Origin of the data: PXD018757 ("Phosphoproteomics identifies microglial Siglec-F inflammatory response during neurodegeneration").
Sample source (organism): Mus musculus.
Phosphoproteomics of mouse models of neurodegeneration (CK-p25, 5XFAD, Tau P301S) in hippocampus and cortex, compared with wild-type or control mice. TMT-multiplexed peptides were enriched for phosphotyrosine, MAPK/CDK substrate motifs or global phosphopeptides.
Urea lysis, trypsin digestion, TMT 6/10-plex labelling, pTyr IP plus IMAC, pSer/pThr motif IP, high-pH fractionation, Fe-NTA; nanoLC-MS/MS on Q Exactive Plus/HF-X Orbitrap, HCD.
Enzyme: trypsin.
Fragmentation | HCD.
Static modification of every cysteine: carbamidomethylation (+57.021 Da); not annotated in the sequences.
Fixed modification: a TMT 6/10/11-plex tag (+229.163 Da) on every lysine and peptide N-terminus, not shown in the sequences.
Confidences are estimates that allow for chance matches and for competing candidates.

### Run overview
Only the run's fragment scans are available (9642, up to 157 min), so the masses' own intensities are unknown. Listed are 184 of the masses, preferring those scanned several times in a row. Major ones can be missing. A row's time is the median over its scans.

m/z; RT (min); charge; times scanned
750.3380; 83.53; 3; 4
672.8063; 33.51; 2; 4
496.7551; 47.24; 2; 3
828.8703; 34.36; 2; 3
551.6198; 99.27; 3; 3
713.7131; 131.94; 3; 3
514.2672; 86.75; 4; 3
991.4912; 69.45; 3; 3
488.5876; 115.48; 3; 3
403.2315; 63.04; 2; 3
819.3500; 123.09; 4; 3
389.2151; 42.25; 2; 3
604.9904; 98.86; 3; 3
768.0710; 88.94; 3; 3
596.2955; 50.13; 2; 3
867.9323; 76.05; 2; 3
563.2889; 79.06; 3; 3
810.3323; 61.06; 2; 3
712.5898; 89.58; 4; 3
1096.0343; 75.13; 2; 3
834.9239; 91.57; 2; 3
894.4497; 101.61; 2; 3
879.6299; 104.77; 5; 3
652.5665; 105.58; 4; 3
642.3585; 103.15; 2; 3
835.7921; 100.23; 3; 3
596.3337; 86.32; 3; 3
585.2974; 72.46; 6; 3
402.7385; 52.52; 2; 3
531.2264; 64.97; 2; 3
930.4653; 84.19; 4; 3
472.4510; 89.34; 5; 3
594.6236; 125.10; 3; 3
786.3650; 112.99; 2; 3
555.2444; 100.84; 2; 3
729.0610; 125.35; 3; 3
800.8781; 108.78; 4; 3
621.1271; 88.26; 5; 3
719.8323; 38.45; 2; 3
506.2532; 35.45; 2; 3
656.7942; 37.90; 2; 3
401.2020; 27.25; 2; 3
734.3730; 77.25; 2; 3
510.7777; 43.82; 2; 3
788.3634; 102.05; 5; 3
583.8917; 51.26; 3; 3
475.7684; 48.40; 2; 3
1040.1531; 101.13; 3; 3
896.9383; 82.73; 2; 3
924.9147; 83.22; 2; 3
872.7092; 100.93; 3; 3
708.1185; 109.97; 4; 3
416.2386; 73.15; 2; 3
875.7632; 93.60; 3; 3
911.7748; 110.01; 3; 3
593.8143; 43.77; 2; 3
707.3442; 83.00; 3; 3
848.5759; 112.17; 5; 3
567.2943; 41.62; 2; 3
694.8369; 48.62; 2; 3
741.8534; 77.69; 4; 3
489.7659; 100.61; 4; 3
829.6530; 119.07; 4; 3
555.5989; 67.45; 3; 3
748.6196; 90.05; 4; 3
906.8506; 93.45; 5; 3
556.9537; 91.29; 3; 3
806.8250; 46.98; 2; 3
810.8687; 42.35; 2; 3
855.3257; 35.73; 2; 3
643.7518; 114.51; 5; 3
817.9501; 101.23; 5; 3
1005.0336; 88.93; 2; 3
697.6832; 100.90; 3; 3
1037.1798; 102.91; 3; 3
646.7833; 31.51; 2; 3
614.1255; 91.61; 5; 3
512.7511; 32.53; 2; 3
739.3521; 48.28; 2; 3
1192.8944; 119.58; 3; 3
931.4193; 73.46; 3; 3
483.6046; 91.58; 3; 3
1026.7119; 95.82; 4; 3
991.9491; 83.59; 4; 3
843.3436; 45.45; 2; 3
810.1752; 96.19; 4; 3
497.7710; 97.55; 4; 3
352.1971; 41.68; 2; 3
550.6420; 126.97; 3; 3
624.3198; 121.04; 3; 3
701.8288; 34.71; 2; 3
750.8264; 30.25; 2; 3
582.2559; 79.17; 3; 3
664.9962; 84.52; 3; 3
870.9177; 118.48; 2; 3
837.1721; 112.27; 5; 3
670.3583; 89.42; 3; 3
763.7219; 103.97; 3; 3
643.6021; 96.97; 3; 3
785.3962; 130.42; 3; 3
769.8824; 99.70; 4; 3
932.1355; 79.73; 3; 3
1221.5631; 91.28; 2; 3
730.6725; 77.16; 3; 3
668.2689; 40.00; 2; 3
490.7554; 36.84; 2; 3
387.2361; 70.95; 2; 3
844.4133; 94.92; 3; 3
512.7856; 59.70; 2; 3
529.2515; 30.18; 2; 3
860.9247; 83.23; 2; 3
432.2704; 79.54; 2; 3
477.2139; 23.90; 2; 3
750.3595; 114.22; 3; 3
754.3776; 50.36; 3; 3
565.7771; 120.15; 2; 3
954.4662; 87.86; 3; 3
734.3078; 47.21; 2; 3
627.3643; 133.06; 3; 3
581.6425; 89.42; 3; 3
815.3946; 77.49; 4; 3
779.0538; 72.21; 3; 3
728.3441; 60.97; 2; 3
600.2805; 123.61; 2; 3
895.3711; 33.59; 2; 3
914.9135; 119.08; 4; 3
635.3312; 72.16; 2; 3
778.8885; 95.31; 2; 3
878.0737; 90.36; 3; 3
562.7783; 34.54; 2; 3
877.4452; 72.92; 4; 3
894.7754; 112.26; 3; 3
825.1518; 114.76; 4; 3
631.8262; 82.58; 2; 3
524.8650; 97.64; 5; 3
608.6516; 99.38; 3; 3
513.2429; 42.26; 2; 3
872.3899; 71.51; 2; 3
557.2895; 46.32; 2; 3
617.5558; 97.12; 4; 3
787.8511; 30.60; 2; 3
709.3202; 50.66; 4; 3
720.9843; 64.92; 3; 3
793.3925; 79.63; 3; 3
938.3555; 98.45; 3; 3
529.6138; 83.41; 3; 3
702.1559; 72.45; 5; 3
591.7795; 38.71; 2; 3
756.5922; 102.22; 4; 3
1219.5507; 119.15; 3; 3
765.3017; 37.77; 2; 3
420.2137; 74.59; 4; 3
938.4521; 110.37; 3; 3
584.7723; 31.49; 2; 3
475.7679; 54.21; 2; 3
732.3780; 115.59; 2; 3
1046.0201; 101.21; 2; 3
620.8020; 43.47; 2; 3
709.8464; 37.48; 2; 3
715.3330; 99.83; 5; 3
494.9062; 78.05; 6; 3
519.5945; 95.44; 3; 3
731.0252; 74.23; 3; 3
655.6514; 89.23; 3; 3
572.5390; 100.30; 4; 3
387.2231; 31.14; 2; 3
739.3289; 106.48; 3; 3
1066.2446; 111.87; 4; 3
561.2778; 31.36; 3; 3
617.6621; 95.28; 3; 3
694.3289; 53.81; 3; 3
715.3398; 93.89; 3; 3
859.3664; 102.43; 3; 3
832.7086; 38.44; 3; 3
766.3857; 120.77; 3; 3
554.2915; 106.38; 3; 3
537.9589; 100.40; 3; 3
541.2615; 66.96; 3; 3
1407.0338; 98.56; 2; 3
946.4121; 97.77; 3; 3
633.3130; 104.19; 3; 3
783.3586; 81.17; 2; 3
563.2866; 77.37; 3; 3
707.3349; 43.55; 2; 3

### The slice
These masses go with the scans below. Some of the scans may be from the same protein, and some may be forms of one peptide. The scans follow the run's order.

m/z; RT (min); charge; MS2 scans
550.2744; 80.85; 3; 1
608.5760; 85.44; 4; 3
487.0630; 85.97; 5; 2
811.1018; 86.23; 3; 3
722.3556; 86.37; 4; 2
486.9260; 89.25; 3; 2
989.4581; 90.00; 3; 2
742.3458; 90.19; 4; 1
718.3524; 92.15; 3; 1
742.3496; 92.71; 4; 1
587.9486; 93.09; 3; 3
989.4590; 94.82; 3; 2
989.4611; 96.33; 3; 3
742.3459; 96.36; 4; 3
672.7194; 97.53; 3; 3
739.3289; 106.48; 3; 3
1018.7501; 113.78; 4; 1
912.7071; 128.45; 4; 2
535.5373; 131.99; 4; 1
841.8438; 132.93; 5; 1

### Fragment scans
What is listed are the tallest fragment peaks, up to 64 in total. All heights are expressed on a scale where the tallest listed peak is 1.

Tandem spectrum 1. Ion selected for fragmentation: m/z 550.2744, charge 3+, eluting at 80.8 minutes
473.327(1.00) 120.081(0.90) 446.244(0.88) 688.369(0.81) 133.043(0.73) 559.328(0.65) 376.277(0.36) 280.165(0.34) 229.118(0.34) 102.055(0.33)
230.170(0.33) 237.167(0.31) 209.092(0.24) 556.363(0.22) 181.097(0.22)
Peptide call: SEIECFT[Phospho]PK, probability 0.99
Peak identities: 376.277 -> y1; 473.327 -> y2; 237.167 -> y2^2+; 446.244 -> b2; 559.328 -> b3; 688.369 -> b4; 556.363 -> y3-H3PO4; 102.055 -> Imm-E; 120.081 -> Imm-F; 133.043 -> Imm-C(cam); 230.170 -> whole tag

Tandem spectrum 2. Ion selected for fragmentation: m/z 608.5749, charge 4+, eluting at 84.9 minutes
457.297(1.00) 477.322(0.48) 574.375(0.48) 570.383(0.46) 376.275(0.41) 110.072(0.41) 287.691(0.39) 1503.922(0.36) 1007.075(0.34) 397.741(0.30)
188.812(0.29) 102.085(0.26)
Peptide call: QVLPSGASHFT[Phospho]PPQTPTK, probability 0.40 or QVLPSGASHFTPPQT[Phospho]PTK, probability 0.20 or QVLPSGAS[Phospho]HFTPPQTPTK, probability 0.15 or QVLPS[Phospho]GASHFTPPQTPTK, probability 0.10
These differ only in where the modification sits.
Peak identities (first sequence): 376.275 -> y1; 477.322 -> y2; 574.375 -> y3; 287.691 -> y3^2+; 457.297 -> b2; 570.383 -> b3; 110.072 -> Imm-H

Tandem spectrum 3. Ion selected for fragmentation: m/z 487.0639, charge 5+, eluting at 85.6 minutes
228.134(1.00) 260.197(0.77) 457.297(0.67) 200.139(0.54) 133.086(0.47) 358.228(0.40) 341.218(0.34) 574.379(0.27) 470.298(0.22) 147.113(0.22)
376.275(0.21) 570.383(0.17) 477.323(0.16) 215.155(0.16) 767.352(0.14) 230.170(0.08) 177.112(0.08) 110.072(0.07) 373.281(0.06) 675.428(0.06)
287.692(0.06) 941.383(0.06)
Peptide call: QVLPSGASHFT[Phospho]PPQTPTK, probability 0.50 or QVLPSGAS[Phospho]HFTPPQTPTK, probability 0.15 or QVLPS[Phospho]GASHFTPPQTPTK, probability 0.10 or QVLPSGASHFTPPQT[Phospho]PTK, probability 0.10
These differ only in where the modification sits.
Peak identities (first sequence): 376.275 -> y1; 477.323 -> y2; 574.379 -> y3; 287.692 -> y3^2+; 675.428 -> y4; 358.228 -> b1; 457.297 -> b2; 570.383 -> b3; 110.072 -> Imm-H; 230.170 -> whole tag

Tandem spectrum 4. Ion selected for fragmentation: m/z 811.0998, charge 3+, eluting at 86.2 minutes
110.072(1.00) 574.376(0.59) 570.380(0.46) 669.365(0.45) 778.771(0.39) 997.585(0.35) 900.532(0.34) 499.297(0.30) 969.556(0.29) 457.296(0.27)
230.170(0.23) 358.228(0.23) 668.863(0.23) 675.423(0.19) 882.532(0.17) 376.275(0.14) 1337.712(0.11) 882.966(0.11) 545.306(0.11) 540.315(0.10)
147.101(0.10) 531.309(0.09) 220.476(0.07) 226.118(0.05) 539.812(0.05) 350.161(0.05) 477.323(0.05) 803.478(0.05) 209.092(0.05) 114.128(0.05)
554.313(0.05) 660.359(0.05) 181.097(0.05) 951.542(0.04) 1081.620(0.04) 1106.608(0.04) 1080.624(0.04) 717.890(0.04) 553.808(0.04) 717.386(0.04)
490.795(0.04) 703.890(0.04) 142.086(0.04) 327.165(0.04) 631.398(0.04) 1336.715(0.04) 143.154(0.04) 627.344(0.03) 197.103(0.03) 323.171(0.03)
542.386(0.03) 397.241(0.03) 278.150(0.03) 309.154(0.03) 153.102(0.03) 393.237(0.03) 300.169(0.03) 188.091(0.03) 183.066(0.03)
Peptide call: QVLPSGASHFT[Phospho]PPQTPTK, probability 0.99
Peak identities: 376.275 -> y1; 477.323 -> y2; 574.376 -> y3; 675.423 -> y4; 803.478 -> y5; 900.532 -> y6; 997.585 -> y7; 499.297 -> y7^2+; 358.228 -> b1; 457.296 -> b2; 570.380 -> b3; 969.556 -> b8; 1106.608 -> b9; 553.808 -> b9^2+; 627.344 -> b10^2+; 393.237 -> y5-H2O^2+; 1080.624 -> y8-H3PO4; 951.542 -> b8-H2O; 1336.715 -> b11-H3PO4; 668.863 -> b11-H3PO4^2+; 717.386 -> b12-H3PO4^2+; 542.386 -> a3; 226.118 -> internal PQ; 309.154 -> internal PQT-H2O; 323.171 -> internal PPQ; 327.165 -> internal PQT; 397.241 -> internal VLPS; 110.072 -> Imm-H; 230.170 -> whole tag; 554.313 -> b9^2+ isotope; 717.890 -> b12-H3PO4^2+ isotope; 1081.620 -> y8-H3PO4 isotope

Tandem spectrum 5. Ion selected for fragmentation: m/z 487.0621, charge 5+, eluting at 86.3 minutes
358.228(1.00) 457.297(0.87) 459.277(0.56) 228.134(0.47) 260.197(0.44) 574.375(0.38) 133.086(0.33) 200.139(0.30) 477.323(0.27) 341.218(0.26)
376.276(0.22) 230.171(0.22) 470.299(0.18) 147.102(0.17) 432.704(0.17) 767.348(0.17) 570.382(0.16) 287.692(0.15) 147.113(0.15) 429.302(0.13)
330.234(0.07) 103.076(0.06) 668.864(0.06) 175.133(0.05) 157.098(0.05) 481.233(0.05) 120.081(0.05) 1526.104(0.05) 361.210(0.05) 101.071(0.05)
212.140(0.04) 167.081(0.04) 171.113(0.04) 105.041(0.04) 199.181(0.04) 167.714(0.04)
Peptide call: QVLPSGASHFT[Phospho]PPQTPTK, probability 0.45 or QVLPSGAS[Phospho]HFTPPQTPTK, probability 0.25 or QVLPS[Phospho]GASHFTPPQTPTK, probability 0.15 or QVLPSGASHFTPPQT[Phospho]PTK, probability 0.05
These differ only in where the modification sits.
Peak identities (first sequence): 376.276 -> y1; 477.323 -> y2; 574.375 -> y3; 287.692 -> y3^2+; 358.228 -> b1; 457.297 -> b2; 570.382 -> b3; 668.864 -> b11-H3PO4^2+; 330.234 -> a1; 429.302 -> a2; 101.071 -> Imm-Q; 120.081 -> Imm-F; 230.171 -> whole tag

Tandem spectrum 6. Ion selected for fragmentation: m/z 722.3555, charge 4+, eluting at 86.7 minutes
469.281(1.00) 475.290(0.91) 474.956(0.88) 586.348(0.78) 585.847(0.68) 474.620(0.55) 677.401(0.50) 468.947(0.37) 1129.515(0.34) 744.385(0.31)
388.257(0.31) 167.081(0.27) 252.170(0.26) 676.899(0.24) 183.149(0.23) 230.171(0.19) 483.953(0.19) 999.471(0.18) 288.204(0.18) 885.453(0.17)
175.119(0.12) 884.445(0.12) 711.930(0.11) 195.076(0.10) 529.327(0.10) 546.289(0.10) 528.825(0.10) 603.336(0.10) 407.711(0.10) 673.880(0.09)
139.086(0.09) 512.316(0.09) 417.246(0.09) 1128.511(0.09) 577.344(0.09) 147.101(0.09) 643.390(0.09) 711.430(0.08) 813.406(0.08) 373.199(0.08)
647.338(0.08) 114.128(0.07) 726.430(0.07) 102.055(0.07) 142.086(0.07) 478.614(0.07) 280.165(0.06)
Peptide call: SKTPPSNLS[Phospho]PIEDAS[Phospho]PTEELR, probability 0.98
Peak identities: 175.119 -> y1; 288.204 -> y2; 417.246 -> y3; 546.289 -> y4; 647.338 -> y5; 744.385 -> y6; 388.257 -> b3^2+; 528.825 -> b6^2+; 585.847 -> b7^2+; 813.406 -> y7-H3PO4; 884.445 -> y8-H3PO4; 999.471 -> y9-H3PO4; 1128.511 -> y10-H3PO4; 676.899 -> b9-H3PO4^2+; 102.055 -> Imm-E; 230.171 -> whole tag; 529.327 -> b6^2+ isotope; 586.348 -> b7^2+ isotope

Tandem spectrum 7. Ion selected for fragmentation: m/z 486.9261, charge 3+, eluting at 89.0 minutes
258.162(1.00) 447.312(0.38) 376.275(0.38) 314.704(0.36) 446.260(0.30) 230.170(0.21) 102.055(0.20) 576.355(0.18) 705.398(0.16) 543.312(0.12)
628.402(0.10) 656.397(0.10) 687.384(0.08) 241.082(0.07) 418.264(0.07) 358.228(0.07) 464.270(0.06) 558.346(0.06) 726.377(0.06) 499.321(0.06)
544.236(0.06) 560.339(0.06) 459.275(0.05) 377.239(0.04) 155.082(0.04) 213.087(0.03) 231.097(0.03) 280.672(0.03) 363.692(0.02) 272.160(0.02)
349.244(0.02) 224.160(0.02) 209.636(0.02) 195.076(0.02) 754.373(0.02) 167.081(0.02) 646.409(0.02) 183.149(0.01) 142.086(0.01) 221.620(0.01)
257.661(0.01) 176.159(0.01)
Peptide call: FS[Phospho]PIEEAK, probability 0.99
Peak identities: 376.275 -> y1; 447.312 -> y2; 224.160 -> y2^2+; 576.355 -> y3; 705.398 -> y4; 377.239 -> b1; 544.236 -> b2; 754.373 -> b4; 558.346 -> y3-H2O; 687.384 -> y4-H2O; 446.260 -> b2-H3PO4; 543.312 -> b3-H3PO4; 656.397 -> b4-H3PO4; 349.244 -> a1; 726.377 -> a4; 102.055 -> Imm-E; 230.170 -> whole tag

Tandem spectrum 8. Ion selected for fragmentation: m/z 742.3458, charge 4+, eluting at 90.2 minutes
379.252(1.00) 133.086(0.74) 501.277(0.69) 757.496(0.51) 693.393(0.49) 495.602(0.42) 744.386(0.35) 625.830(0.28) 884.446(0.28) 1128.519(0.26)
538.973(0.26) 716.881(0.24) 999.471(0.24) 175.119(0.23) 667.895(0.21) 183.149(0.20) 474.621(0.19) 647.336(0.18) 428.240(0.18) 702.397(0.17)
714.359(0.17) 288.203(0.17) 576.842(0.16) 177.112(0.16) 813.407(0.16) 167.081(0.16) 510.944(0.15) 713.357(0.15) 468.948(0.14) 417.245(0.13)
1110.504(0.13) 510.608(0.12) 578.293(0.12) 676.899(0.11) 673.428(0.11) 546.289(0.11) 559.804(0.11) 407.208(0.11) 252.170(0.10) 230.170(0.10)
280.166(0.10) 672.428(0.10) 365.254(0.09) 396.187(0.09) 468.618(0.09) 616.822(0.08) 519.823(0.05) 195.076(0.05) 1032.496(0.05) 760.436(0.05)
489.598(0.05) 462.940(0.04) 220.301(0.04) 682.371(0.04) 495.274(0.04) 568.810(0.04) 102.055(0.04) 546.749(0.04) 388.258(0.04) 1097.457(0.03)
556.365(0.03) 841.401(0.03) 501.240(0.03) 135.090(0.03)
Against scan 6, this peptide measures about 79.96 Da heavier. Shared peaks include scan 6's y1, y2, y3, y4, y5 and y6. Moved by the same mass, divided by the ion's charge: that scan's b3^2+ to 428.240, b6^2+ to 568.810, b7^2+ to 625.830.
Peptide call: SKT[Phospho]PPSNLS[Phospho]PIEDAS[Phospho]PTEELR, probability 0.70 or S[Phospho]KTPPSNLS[Phospho]PIEDAS[Phospho]PTEELR, probability 0.25
These differ only in where the modification sits.
Peak identities (first sequence): 175.119 -> y1; 288.203 -> y2; 417.245 -> y3; 546.289 -> y4; 647.336 -> y5; 744.386 -> y6; 1097.457 -> y9; 428.240 -> b3^2+; 568.810 -> b6^2+; 625.830 -> b7^2+; 682.371 -> b8^2+; 813.407 -> y7-H3PO4; 407.208 -> y7-H3PO4^2+; 884.446 -> y8-H3PO4; 999.471 -> y9-H3PO4; 1128.519 -> y10-H3PO4; 757.496 -> b3-H3PO4; 379.252 -> b3-H3PO4^2+; 519.823 -> b6-H3PO4^2+; 559.804 -> b6-H2O^2+; 576.842 -> b7-H3PO4^2+; 616.822 -> b7-H2O^2+; 716.881 -> b9-H3PO4^2+; 396.187 -> internal PPSN; 102.055 -> Imm-E; 230.170 -> whole tag

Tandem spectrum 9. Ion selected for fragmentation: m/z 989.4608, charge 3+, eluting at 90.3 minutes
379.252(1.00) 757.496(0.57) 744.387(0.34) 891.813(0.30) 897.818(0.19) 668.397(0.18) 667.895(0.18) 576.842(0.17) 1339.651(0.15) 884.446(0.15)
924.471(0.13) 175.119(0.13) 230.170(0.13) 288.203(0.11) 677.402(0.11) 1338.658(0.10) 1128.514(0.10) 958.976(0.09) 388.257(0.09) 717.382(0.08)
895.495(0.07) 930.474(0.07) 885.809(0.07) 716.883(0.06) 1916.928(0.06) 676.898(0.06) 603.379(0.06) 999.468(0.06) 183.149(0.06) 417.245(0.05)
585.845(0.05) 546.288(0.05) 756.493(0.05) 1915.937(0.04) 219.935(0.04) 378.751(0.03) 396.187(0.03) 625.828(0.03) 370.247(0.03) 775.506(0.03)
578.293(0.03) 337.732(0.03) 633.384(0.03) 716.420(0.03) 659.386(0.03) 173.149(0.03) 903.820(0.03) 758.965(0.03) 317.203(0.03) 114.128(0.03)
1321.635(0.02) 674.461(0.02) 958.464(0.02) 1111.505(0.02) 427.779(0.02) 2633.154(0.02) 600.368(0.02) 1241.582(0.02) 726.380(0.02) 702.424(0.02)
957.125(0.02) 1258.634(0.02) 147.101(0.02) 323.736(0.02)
Relative to scan 6, the neutral mass is about 79.97 Da heavier. Recurring here: that scan's y1, y2, y3, y4 and y6. Shifted by that mass, divided by the ion's charge: scan 6's b7^2+ to 625.828.
Peptide call: SKT[Phospho]PPSNLS[Phospho]PIEDAS[Phospho]PTEELR, probability 0.80 or SKTPPS[Phospho]NLS[Phospho]PIEDAS[Phospho]PTEELR, probability 0.15
These differ only in where the modification sits.
Peak identities (first sequence): 175.119 -> y1; 288.203 -> y2; 417.245 -> y3; 546.288 -> y4; 744.387 -> y6; 317.203 -> b1; 674.461 -> b2; 337.732 -> b2^2+; 625.828 -> b7^2+; 726.380 -> y6-H2O; 884.446 -> y8-H3PO4; 999.468 -> y9-H3PO4; 1128.514 -> y10-H3PO4; 1338.658 -> y12-H3PO4; 2633.154 -> y20-NH3; 757.496 -> b3-H3PO4; 379.252 -> b3-H3PO4^2+; 427.779 -> b4-H3PO4^2+; 576.842 -> b7-H3PO4^2+; 633.384 -> b8-H3PO4^2+; 716.883 -> b9-H3PO4^2+; 396.187 -> internal PPSN; 230.170 -> whole tag; 717.382 -> b9-H3PO4^2+ isotope; 1339.651 -> y12-H3PO4 isotope

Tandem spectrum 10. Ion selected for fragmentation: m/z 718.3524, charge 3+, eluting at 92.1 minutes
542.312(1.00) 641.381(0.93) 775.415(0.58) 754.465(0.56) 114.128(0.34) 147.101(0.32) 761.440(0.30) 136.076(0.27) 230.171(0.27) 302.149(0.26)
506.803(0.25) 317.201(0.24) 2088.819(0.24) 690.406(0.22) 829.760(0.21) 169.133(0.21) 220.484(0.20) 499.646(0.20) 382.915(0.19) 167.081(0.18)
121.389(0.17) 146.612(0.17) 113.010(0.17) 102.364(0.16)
Peptide call: SPQVLYS[Phospho]PVSPLS[Phospho]PHR, probability 0.70 or SPQVLYS[Phospho]PVS[Phospho]PLSPHR, probability 0.10 or SPQVLY[Phospho]SPVSPLS[Phospho]PHR, probability 0.05 or something unlisted, probability 0.15
These differ only in where the modification sits.
Peak identities (first sequence): 317.201 -> b1; 542.312 -> b3; 641.381 -> b4; 754.465 -> b5; 775.415 -> y7-H3PO4; 136.076 -> Imm-Y; 230.171 -> whole tag

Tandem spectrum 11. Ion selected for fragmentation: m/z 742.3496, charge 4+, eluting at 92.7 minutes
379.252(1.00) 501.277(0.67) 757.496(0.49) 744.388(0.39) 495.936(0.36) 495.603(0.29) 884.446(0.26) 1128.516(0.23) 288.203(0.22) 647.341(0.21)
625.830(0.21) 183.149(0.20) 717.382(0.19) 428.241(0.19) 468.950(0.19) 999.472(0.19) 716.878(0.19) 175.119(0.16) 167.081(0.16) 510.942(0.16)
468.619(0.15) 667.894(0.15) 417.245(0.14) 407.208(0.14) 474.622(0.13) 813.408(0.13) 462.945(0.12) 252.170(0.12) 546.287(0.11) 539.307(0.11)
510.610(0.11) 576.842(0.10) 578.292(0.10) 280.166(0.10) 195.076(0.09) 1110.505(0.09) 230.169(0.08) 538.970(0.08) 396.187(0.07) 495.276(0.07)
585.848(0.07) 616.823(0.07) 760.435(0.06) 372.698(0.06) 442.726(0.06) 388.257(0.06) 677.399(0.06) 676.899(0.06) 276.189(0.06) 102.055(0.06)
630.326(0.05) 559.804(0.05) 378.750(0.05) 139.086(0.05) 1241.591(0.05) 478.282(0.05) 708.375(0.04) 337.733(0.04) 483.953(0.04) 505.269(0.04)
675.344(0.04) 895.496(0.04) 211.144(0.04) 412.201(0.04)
Against scan 6, the neutral mass is about 79.98 Da heavier. Shared peaks include scan 6's y1, y2, y3, y4, y5 and y6. Shifted by that mass, divided by the ion's charge: that scan's b3^2+ to 428.241, b7^2+ to 625.830.
Peptide call: SKT[Phospho]PPSNLS[Phospho]PIEDAS[Phospho]PTEELR, probability 0.75 or SKT[Phospho]PPS[Phospho]NLSPIEDAS[Phospho]PTEELR, probability 0.15 or S[Phospho]KTPPSNLS[Phospho]PIEDAS[Phospho]PTEELR, probability 0.10
These differ only in where the modification sits.
Peak identities (first sequence): 175.119 -> y1; 288.203 -> y2; 417.245 -> y3; 546.287 -> y4; 647.341 -> y5; 744.388 -> y6; 372.698 -> y6^2+; 337.733 -> b2^2+; 428.241 -> b3^2+; 625.830 -> b7^2+; 813.408 -> y7-H3PO4; 407.208 -> y7-H3PO4^2+; 884.446 -> y8-H3PO4; 442.726 -> y8-H3PO4^2+; 999.472 -> y9-H3PO4; 1128.516 -> y10-H3PO4; 1241.591 -> y11-H3PO4; 757.496 -> b3-H3PO4; 379.252 -> b3-H3PO4^2+; 559.804 -> b6-H2O^2+; 576.842 -> b7-H3PO4^2+; 616.823 -> b7-H2O^2+; 716.878 -> b9-H3PO4^2+; 183.149 -> internal PI-CO; 211.144 -> internal PI; 396.187 -> internal PPSN; 102.055 -> Imm-E; 230.169 -> whole tag; 717.382 -> b9-H3PO4^2+ isotope

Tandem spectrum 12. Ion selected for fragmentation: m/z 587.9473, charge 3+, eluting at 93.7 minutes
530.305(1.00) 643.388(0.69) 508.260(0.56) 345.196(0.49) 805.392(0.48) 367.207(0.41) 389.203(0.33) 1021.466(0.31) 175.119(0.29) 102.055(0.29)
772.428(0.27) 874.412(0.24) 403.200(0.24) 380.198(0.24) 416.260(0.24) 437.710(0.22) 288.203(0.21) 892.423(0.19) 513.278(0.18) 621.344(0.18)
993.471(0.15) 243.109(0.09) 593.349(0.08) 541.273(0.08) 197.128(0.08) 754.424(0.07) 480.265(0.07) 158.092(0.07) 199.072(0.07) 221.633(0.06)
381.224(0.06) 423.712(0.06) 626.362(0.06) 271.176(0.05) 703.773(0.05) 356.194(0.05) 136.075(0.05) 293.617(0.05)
Peptide call: DYLS[Phospho]DSELNQLR, probability 0.95 or DYLSDS[Phospho]ELNQLR, probability 0.05
These differ only in where the modification sits.
Peak identities (first sequence): 175.119 -> y1; 288.203 -> y2; 416.260 -> y3; 530.305 -> y4; 643.388 -> y5; 772.428 -> y6; 345.196 -> b1; 508.260 -> b2; 621.344 -> b3; 158.092 -> y1-NH3; 271.176 -> y2-NH3; 513.278 -> y4-NH3; 626.362 -> y5-NH3; 754.424 -> y6-H2O; 805.392 -> b5-H3PO4; 892.423 -> b6-H3PO4; 1021.466 -> b7-H3PO4; 480.265 -> a2; 593.349 -> a3; 243.109 -> internal NQ; 356.194 -> internal LNQ; 102.055 -> Imm-E; 136.075 -> Imm-Y

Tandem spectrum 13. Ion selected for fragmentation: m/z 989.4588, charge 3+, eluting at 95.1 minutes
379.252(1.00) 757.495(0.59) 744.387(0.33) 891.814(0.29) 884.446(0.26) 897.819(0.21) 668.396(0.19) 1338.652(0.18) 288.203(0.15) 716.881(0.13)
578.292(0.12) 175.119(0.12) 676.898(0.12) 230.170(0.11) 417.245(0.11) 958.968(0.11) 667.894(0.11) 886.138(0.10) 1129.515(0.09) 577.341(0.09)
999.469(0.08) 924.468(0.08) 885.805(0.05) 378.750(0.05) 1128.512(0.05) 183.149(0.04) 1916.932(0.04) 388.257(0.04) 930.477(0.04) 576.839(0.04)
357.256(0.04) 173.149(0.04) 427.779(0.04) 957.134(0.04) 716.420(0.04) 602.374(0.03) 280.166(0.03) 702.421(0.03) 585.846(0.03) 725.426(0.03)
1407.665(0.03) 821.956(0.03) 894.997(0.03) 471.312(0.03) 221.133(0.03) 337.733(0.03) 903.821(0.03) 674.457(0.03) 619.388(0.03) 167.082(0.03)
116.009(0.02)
Compared with scan 6, this peptide measures about 79.96 Da heavier. Recurring here: that scan's y1, y2, y3 and y6.
Peptide call: SKT[Phospho]PPSNLS[Phospho]PIEDAS[Phospho]PTEELR, probability 0.95
Peak identities: 175.119 -> y1; 288.203 -> y2; 417.245 -> y3; 744.387 -> y6; 674.457 -> b2; 337.733 -> b2^2+; 884.446 -> y8-H3PO4; 999.469 -> y9-H3PO4; 1128.512 -> y10-H3PO4; 1338.652 -> y12-H3PO4; 757.495 -> b3-H3PO4; 379.252 -> b3-H3PO4^2+; 427.779 -> b4-H3PO4^2+; 576.839 -> b7-H3PO4^2+; 716.881 -> b9-H3PO4^2+; 821.956 -> b11-H3PO4^2+; 230.170 -> whole tag

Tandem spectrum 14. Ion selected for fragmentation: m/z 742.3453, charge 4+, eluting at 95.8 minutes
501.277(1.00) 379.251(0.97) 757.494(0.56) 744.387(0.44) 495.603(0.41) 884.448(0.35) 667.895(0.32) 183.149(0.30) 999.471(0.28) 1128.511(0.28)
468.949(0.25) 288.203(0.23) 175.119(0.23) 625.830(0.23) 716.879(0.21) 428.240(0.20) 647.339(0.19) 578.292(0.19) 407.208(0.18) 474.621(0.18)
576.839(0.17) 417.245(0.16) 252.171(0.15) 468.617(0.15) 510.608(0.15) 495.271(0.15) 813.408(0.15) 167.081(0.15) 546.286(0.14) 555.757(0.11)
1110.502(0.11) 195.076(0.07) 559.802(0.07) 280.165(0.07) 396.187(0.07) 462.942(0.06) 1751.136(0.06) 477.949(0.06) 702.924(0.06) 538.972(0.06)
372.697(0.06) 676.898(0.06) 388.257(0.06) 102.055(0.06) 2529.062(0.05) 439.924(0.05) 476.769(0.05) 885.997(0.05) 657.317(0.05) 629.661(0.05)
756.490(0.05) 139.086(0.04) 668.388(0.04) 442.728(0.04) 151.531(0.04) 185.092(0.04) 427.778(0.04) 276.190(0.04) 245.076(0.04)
Same neutral mass as scan 13, in a different charge state. Shared peaks include that scan's y1, y2, y3 and y6.
Peptide call: SKT[Phospho]PPSNLS[Phospho]PIEDAS[Phospho]PTEELR, probability 0.50 or S[Phospho]KTPPSNLS[Phospho]PIEDAS[Phospho]PTEELR, probability 0.45
These differ only in where the modification sits.
Peak identities (first sequence): 175.119 -> y1; 288.203 -> y2; 417.245 -> y3; 546.286 -> y4; 647.339 -> y5; 744.387 -> y6; 372.697 -> y6^2+; 428.240 -> b3^2+; 476.769 -> b4^2+; 625.830 -> b7^2+; 813.408 -> y7-H3PO4; 407.208 -> y7-H3PO4^2+; 884.448 -> y8-H3PO4; 442.728 -> y8-H3PO4^2+; 999.471 -> y9-H3PO4; 1128.511 -> y10-H3PO4; 757.494 -> b3-H3PO4; 379.251 -> b3-H3PO4^2+; 427.778 -> b4-H3PO4^2+; 559.802 -> b6-H2O^2+; 576.839 -> b7-H3PO4^2+; 716.879 -> b9-H3PO4^2+; 167.081 -> internal PS-H2O; 185.092 -> internal PS; 245.076 -> internal ED; 396.187 -> internal PPSN; 102.055 -> Imm-E

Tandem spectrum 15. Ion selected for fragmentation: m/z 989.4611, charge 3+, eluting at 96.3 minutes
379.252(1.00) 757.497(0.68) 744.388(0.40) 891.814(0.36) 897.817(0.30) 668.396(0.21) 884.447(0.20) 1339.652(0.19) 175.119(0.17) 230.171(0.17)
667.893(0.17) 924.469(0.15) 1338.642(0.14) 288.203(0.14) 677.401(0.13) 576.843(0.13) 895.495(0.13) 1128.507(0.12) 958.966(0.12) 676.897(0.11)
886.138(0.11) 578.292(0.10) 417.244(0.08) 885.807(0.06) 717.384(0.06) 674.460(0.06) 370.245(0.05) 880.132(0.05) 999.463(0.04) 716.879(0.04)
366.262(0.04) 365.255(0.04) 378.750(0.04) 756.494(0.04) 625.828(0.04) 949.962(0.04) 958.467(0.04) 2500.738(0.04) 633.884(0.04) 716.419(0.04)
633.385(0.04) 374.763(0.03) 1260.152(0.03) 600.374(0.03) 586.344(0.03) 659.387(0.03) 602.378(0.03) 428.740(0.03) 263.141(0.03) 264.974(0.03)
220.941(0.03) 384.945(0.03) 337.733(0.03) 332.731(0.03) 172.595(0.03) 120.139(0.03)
Same precursor as scan 13. The peaks in common include scan 13's b2, b2^2+, y1, y2, y3 and y6.
Peptide call: SKT[Phospho]PPSNLS[Phospho]PIEDAS[Phospho]PTEELR, probability 0.95
Peak identities: 175.119 -> y1; 288.203 -> y2; 417.244 -> y3; 744.388 -> y6; 674.460 -> b2; 337.733 -> b2^2+; 625.828 -> b7^2+; 884.447 -> y8-H3PO4; 1128.507 -> y10-H3PO4; 1338.642 -> y12-H3PO4; 757.497 -> b3-H3PO4; 379.252 -> b3-H3PO4^2+; 576.843 -> b7-H3PO4^2+; 633.385 -> b8-H3PO4^2+; 716.879 -> b9-H3PO4^2+; 230.171 -> whole tag; 633.884 -> b8-H3PO4^2+ isotope; 717.384 -> b9-H3PO4^2+ isotope; 1339.652 -> y12-H3PO4 isotope

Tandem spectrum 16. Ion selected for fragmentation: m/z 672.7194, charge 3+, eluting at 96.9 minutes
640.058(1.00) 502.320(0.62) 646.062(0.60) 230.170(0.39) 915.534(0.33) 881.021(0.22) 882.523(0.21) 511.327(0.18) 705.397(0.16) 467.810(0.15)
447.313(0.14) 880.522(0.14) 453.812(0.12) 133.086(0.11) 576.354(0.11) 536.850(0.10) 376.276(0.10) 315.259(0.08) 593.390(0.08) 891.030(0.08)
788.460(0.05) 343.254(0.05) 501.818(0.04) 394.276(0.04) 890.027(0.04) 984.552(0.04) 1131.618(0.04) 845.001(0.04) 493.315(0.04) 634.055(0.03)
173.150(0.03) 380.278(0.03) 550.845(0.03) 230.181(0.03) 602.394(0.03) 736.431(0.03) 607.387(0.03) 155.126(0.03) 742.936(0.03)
Against scan 7, this peptide measures about 557.38 Da heavier. Recurring here: that scan's y1, y2, y3 and y4.
Peptide call: ISKFS[Phospho]PIEEAK, probability 0.99
Peak identities: 376.276 -> y1; 447.313 -> y2; 576.354 -> y3; 705.397 -> y4; 915.534 -> y6; 343.254 -> b1; 394.276 -> b3^2+; 467.810 -> b4^2+; 984.552 -> y7-H3PO4; 1131.618 -> y8-H3PO4; 788.460 -> y10-H3PO4^2+; 502.320 -> b5-H3PO4^2+; 550.845 -> b6-H3PO4^2+; 607.387 -> b7-H3PO4^2+; 736.431 -> b9-H3PO4^2+; 315.259 -> a1; 640.058 -> precursor-H3PO4^3+; 230.170 -> whole tag

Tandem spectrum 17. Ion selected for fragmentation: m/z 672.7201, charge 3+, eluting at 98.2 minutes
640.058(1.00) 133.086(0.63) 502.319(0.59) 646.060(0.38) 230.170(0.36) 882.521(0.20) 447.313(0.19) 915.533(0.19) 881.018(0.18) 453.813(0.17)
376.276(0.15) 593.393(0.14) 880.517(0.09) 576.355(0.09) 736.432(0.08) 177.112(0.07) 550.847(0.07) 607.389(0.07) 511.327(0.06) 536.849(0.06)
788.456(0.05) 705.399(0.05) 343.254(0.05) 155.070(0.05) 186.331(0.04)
Same precursor as scan 16. Recurring here: scan 16's b1, y1, y2, y3, y4 and y6.
Peptide call: ISKFS[Phospho]PIEEAK, probability 0.90 or IS[Phospho]KFSPIEEAK, probability 0.10
These differ only in where the modification sits.
Peak identities (first sequence): 376.276 -> y1; 447.313 -> y2; 576.355 -> y3; 705.399 -> y4; 915.533 -> y6; 343.254 -> b1; 788.456 -> y10-H3PO4^2+; 502.319 -> b5-H3PO4^2+; 550.847 -> b6-H3PO4^2+; 607.389 -> b7-H3PO4^2+; 736.432 -> b9-H3PO4^2+; 640.058 -> precursor-H3PO4^3+; 230.170 -> whole tag

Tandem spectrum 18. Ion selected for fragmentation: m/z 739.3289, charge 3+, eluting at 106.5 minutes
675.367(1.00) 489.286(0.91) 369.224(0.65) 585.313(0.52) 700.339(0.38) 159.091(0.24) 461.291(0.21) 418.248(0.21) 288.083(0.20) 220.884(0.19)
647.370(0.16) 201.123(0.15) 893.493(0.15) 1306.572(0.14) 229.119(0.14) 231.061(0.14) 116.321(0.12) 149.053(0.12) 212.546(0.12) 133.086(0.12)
Peptide call: TSAWLDDGDDLDFS[Phospho]PPR, probability 0.90
Peak identities: 369.224 -> y3; 418.248 -> b2; 489.286 -> b3; 675.367 -> b4; 585.313 -> y5-H3PO4; 700.339 -> y6-H3PO4; 461.291 -> a3; 647.370 -> a4; 201.123 -> internal LD-CO; 229.119 -> internal LD; 231.061 -> internal DD; 288.083 -> internal DDG; 159.091 -> Imm-W

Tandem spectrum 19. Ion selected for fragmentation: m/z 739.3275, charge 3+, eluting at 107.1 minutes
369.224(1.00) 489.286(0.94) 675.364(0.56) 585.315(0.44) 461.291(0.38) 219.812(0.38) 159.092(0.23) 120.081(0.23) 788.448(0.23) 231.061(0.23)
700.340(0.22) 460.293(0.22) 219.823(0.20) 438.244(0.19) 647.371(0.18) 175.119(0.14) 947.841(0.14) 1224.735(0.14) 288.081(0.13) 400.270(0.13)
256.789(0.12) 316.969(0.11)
Same precursor as scan 18. Recurring here: scan 18's b3, b4 and y3.
Peptide call: TSAWLDDGDDLDFS[Phospho]PPR, probability 0.99
Peak identities: 175.119 -> y1; 369.224 -> y3; 489.286 -> b3; 675.364 -> b4; 788.448 -> b5; 438.244 -> y4-H3PO4; 585.315 -> y5-H3PO4; 700.340 -> y6-H3PO4; 461.291 -> a3; 647.371 -> a4; 231.061 -> internal DD; 288.081 -> internal DDG; 120.081 -> Imm-F; 159.092 -> Imm-W

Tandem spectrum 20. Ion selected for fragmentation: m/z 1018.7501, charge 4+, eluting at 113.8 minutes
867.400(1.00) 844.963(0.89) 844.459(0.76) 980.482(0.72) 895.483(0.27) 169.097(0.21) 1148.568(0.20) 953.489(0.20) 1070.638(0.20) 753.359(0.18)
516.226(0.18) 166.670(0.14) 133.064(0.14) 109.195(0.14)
Peptide call: SGSEYNLPAFMSLYS[Phospho]PTETPSGSSTTPSSGRPLK, probability 0.25 or SGSEYNLPAFMSLYSPTET[Phospho]PSGSSTTPSSGRPLK, probability 0.15 or SGSEYNLPAFMSLY[Phospho]SPTETPSGSSTTPSSGRPLK, probability 0.05 or SGSEYNLPAFMS[Phospho]LYSPTETPSGSSTTPSSGRPLK, probability 0.05 or something unlisted, probability 0.50
These differ only in where the modification sits.
Peak identities (first sequence): 1070.638 -> y8; 844.459 -> y15^2+; 753.359 -> b5; 867.400 -> b6; 980.482 -> b7; 1148.568 -> b9; 169.097 -> internal PA; 844.963 -> y15^2+ isotope

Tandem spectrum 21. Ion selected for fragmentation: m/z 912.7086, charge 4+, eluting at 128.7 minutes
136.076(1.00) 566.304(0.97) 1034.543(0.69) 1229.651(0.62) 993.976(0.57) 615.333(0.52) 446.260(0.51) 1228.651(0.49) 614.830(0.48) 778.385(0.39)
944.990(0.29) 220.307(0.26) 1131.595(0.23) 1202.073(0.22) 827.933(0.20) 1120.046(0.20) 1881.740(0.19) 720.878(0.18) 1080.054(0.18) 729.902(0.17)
Peptide call: FS[Phospho]PIEEAKDVESDLASYPPPTVSSSLTSR, probability 0.90
Peak identities: 1034.543 -> y10; 1131.595 -> y11; 566.304 -> y11^2+; 1228.651 -> y12; 614.830 -> y12^2+; 720.878 -> b8^2+; 778.385 -> b9^2+; 827.933 -> b10^2+; 446.260 -> b2-H3PO4; 1080.054 -> b16-H3PO4^2+; 1120.046 -> b16-H2O^2+; 1202.073 -> b17-NH3^2+; 136.076 -> Imm-Y; 615.333 -> y12^2+ isotope; 1229.651 -> y12 isotope

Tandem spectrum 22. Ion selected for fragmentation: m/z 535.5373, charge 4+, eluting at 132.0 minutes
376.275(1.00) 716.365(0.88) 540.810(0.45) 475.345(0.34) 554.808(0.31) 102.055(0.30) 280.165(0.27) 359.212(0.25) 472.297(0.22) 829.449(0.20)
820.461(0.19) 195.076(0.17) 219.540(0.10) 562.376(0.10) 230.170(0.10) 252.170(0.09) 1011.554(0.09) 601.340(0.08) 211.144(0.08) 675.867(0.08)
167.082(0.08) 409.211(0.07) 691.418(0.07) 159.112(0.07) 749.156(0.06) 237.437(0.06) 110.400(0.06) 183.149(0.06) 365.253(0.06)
Peptide call: ELEDLLS[Phospho]PLEESVK, probability 0.99
Peak identities: 376.275 -> y1; 475.345 -> y2; 562.376 -> y3; 691.418 -> y4; 820.461 -> y5; 359.212 -> b1; 472.297 -> b2; 601.340 -> b3; 716.365 -> b4; 829.449 -> b5; 1011.554 -> b7-H3PO4; 183.149 -> internal PL-CO; 211.144 -> internal PL; 102.055 -> Imm-E; 230.170 -> whole tag

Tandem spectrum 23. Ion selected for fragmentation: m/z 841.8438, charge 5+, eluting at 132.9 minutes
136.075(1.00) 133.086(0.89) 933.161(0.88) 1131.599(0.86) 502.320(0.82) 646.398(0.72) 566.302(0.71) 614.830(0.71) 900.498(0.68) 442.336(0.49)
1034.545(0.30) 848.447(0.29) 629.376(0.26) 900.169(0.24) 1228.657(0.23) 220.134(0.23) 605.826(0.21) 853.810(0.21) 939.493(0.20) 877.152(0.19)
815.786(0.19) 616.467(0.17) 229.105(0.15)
Peptide call: ISKFS[Phospho]PIEEAKDVESDLASYPPPTVSSSLTSR, probability 0.50 or IS[Phospho]KFSPIEEAKDVESDLASYPPPTVSSSLTSR, probability 0.10 or something unlisted, probability 0.40
These differ only in where the modification sits.
Peak identities (first sequence): 1034.545 -> y10; 1131.599 -> y11; 566.302 -> y11^2+; 1228.657 -> y12; 614.830 -> y12^2+; 848.447 -> b16^3+; 605.826 -> y12-H2O^2+; 502.320 -> b5-H3PO4^2+; 136.075 -> Imm-Y

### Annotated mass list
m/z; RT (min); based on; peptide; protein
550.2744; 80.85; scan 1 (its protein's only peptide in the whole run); SEIECFT[Phospho]PK; Grm5 (rests on one peptide)
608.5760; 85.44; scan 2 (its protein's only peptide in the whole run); QVLPSGASHFT[Phospho]PPQTPTK (site uncertain); Caskin1 (rests on one peptide)
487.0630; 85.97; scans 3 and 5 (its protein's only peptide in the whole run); QVLPSGASHFT[Phospho]PPQTPTK (site uncertain); Caskin1 (rests on one peptide)
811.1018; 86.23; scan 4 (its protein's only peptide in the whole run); QVLPSGASHFT[Phospho]PPQTPTK; Caskin1 (rests on one peptide)
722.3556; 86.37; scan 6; SKTPPSNLS[Phospho]PIEDAS[Phospho]PTEELR; Bsn
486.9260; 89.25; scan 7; FS[Phospho]PIEEAK; Bsn
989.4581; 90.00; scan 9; SKT[Phospho]PPSNLS[Phospho]PIEDAS[Phospho]PTEELR (site uncertain); Bsn
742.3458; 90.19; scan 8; SKT[Phospho]PPSNLS[Phospho]PIEDAS[Phospho]PTEELR (site uncertain); Bsn
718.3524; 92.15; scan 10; SPQVLYS[Phospho]PVSPLS[Phospho]PHR (site uncertain); Bsn
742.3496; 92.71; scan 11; SKT[Phospho]PPSNLS[Phospho]PIEDAS[Phospho]PTEELR (site uncertain); Bsn
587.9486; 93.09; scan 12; DYLS[Phospho]DSELNQLR (site uncertain); Bsn
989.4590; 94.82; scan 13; SKT[Phospho]PPSNLS[Phospho]PIEDAS[Phospho]PTEELR; Bsn
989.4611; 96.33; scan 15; SKT[Phospho]PPSNLS[Phospho]PIEDAS[Phospho]PTEELR; Bsn
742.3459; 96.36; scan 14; SKT[Phospho]PPSNLS[Phospho]PIEDAS[Phospho]PTEELR (site uncertain); Bsn
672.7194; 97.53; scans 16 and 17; ISKFS[Phospho]PIEEAK; Bsn
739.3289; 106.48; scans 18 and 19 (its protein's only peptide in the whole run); TSAWLDDGDDLDFS[Phospho]PPR; Arhgap33 (rests on one peptide)
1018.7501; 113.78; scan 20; SGSEYNLPAFMSLYS[Phospho]PTETPSGSSTTPSSGRPLK (only a guess); Bsn, if the peptide is right
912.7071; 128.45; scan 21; FS[Phospho]PIEEAKDVESDLASYPPPTVSSSLTSR; Bsn
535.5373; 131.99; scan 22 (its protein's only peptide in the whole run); ELEDLLS[Phospho]PLEESVK; Nup62 (rests on one peptide)
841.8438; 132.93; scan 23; ISKFS[Phospho]PIEEAKDVESDLASYPPPTVSSSLTSR (only a guess); Bsn, if the peptide is right

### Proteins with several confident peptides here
- Scans 6, 7, 8, 9, 10, 11, 12, 13, 14, 15, 16, 17 and 21: 6 peptides of Protein bassoon (Bsn, O88737). These scans cover residues 1100-1120, 2799-2814, 3019-3030 and 3378-3409 of its 3942 residues. Scans 20 and 23 may belong here too.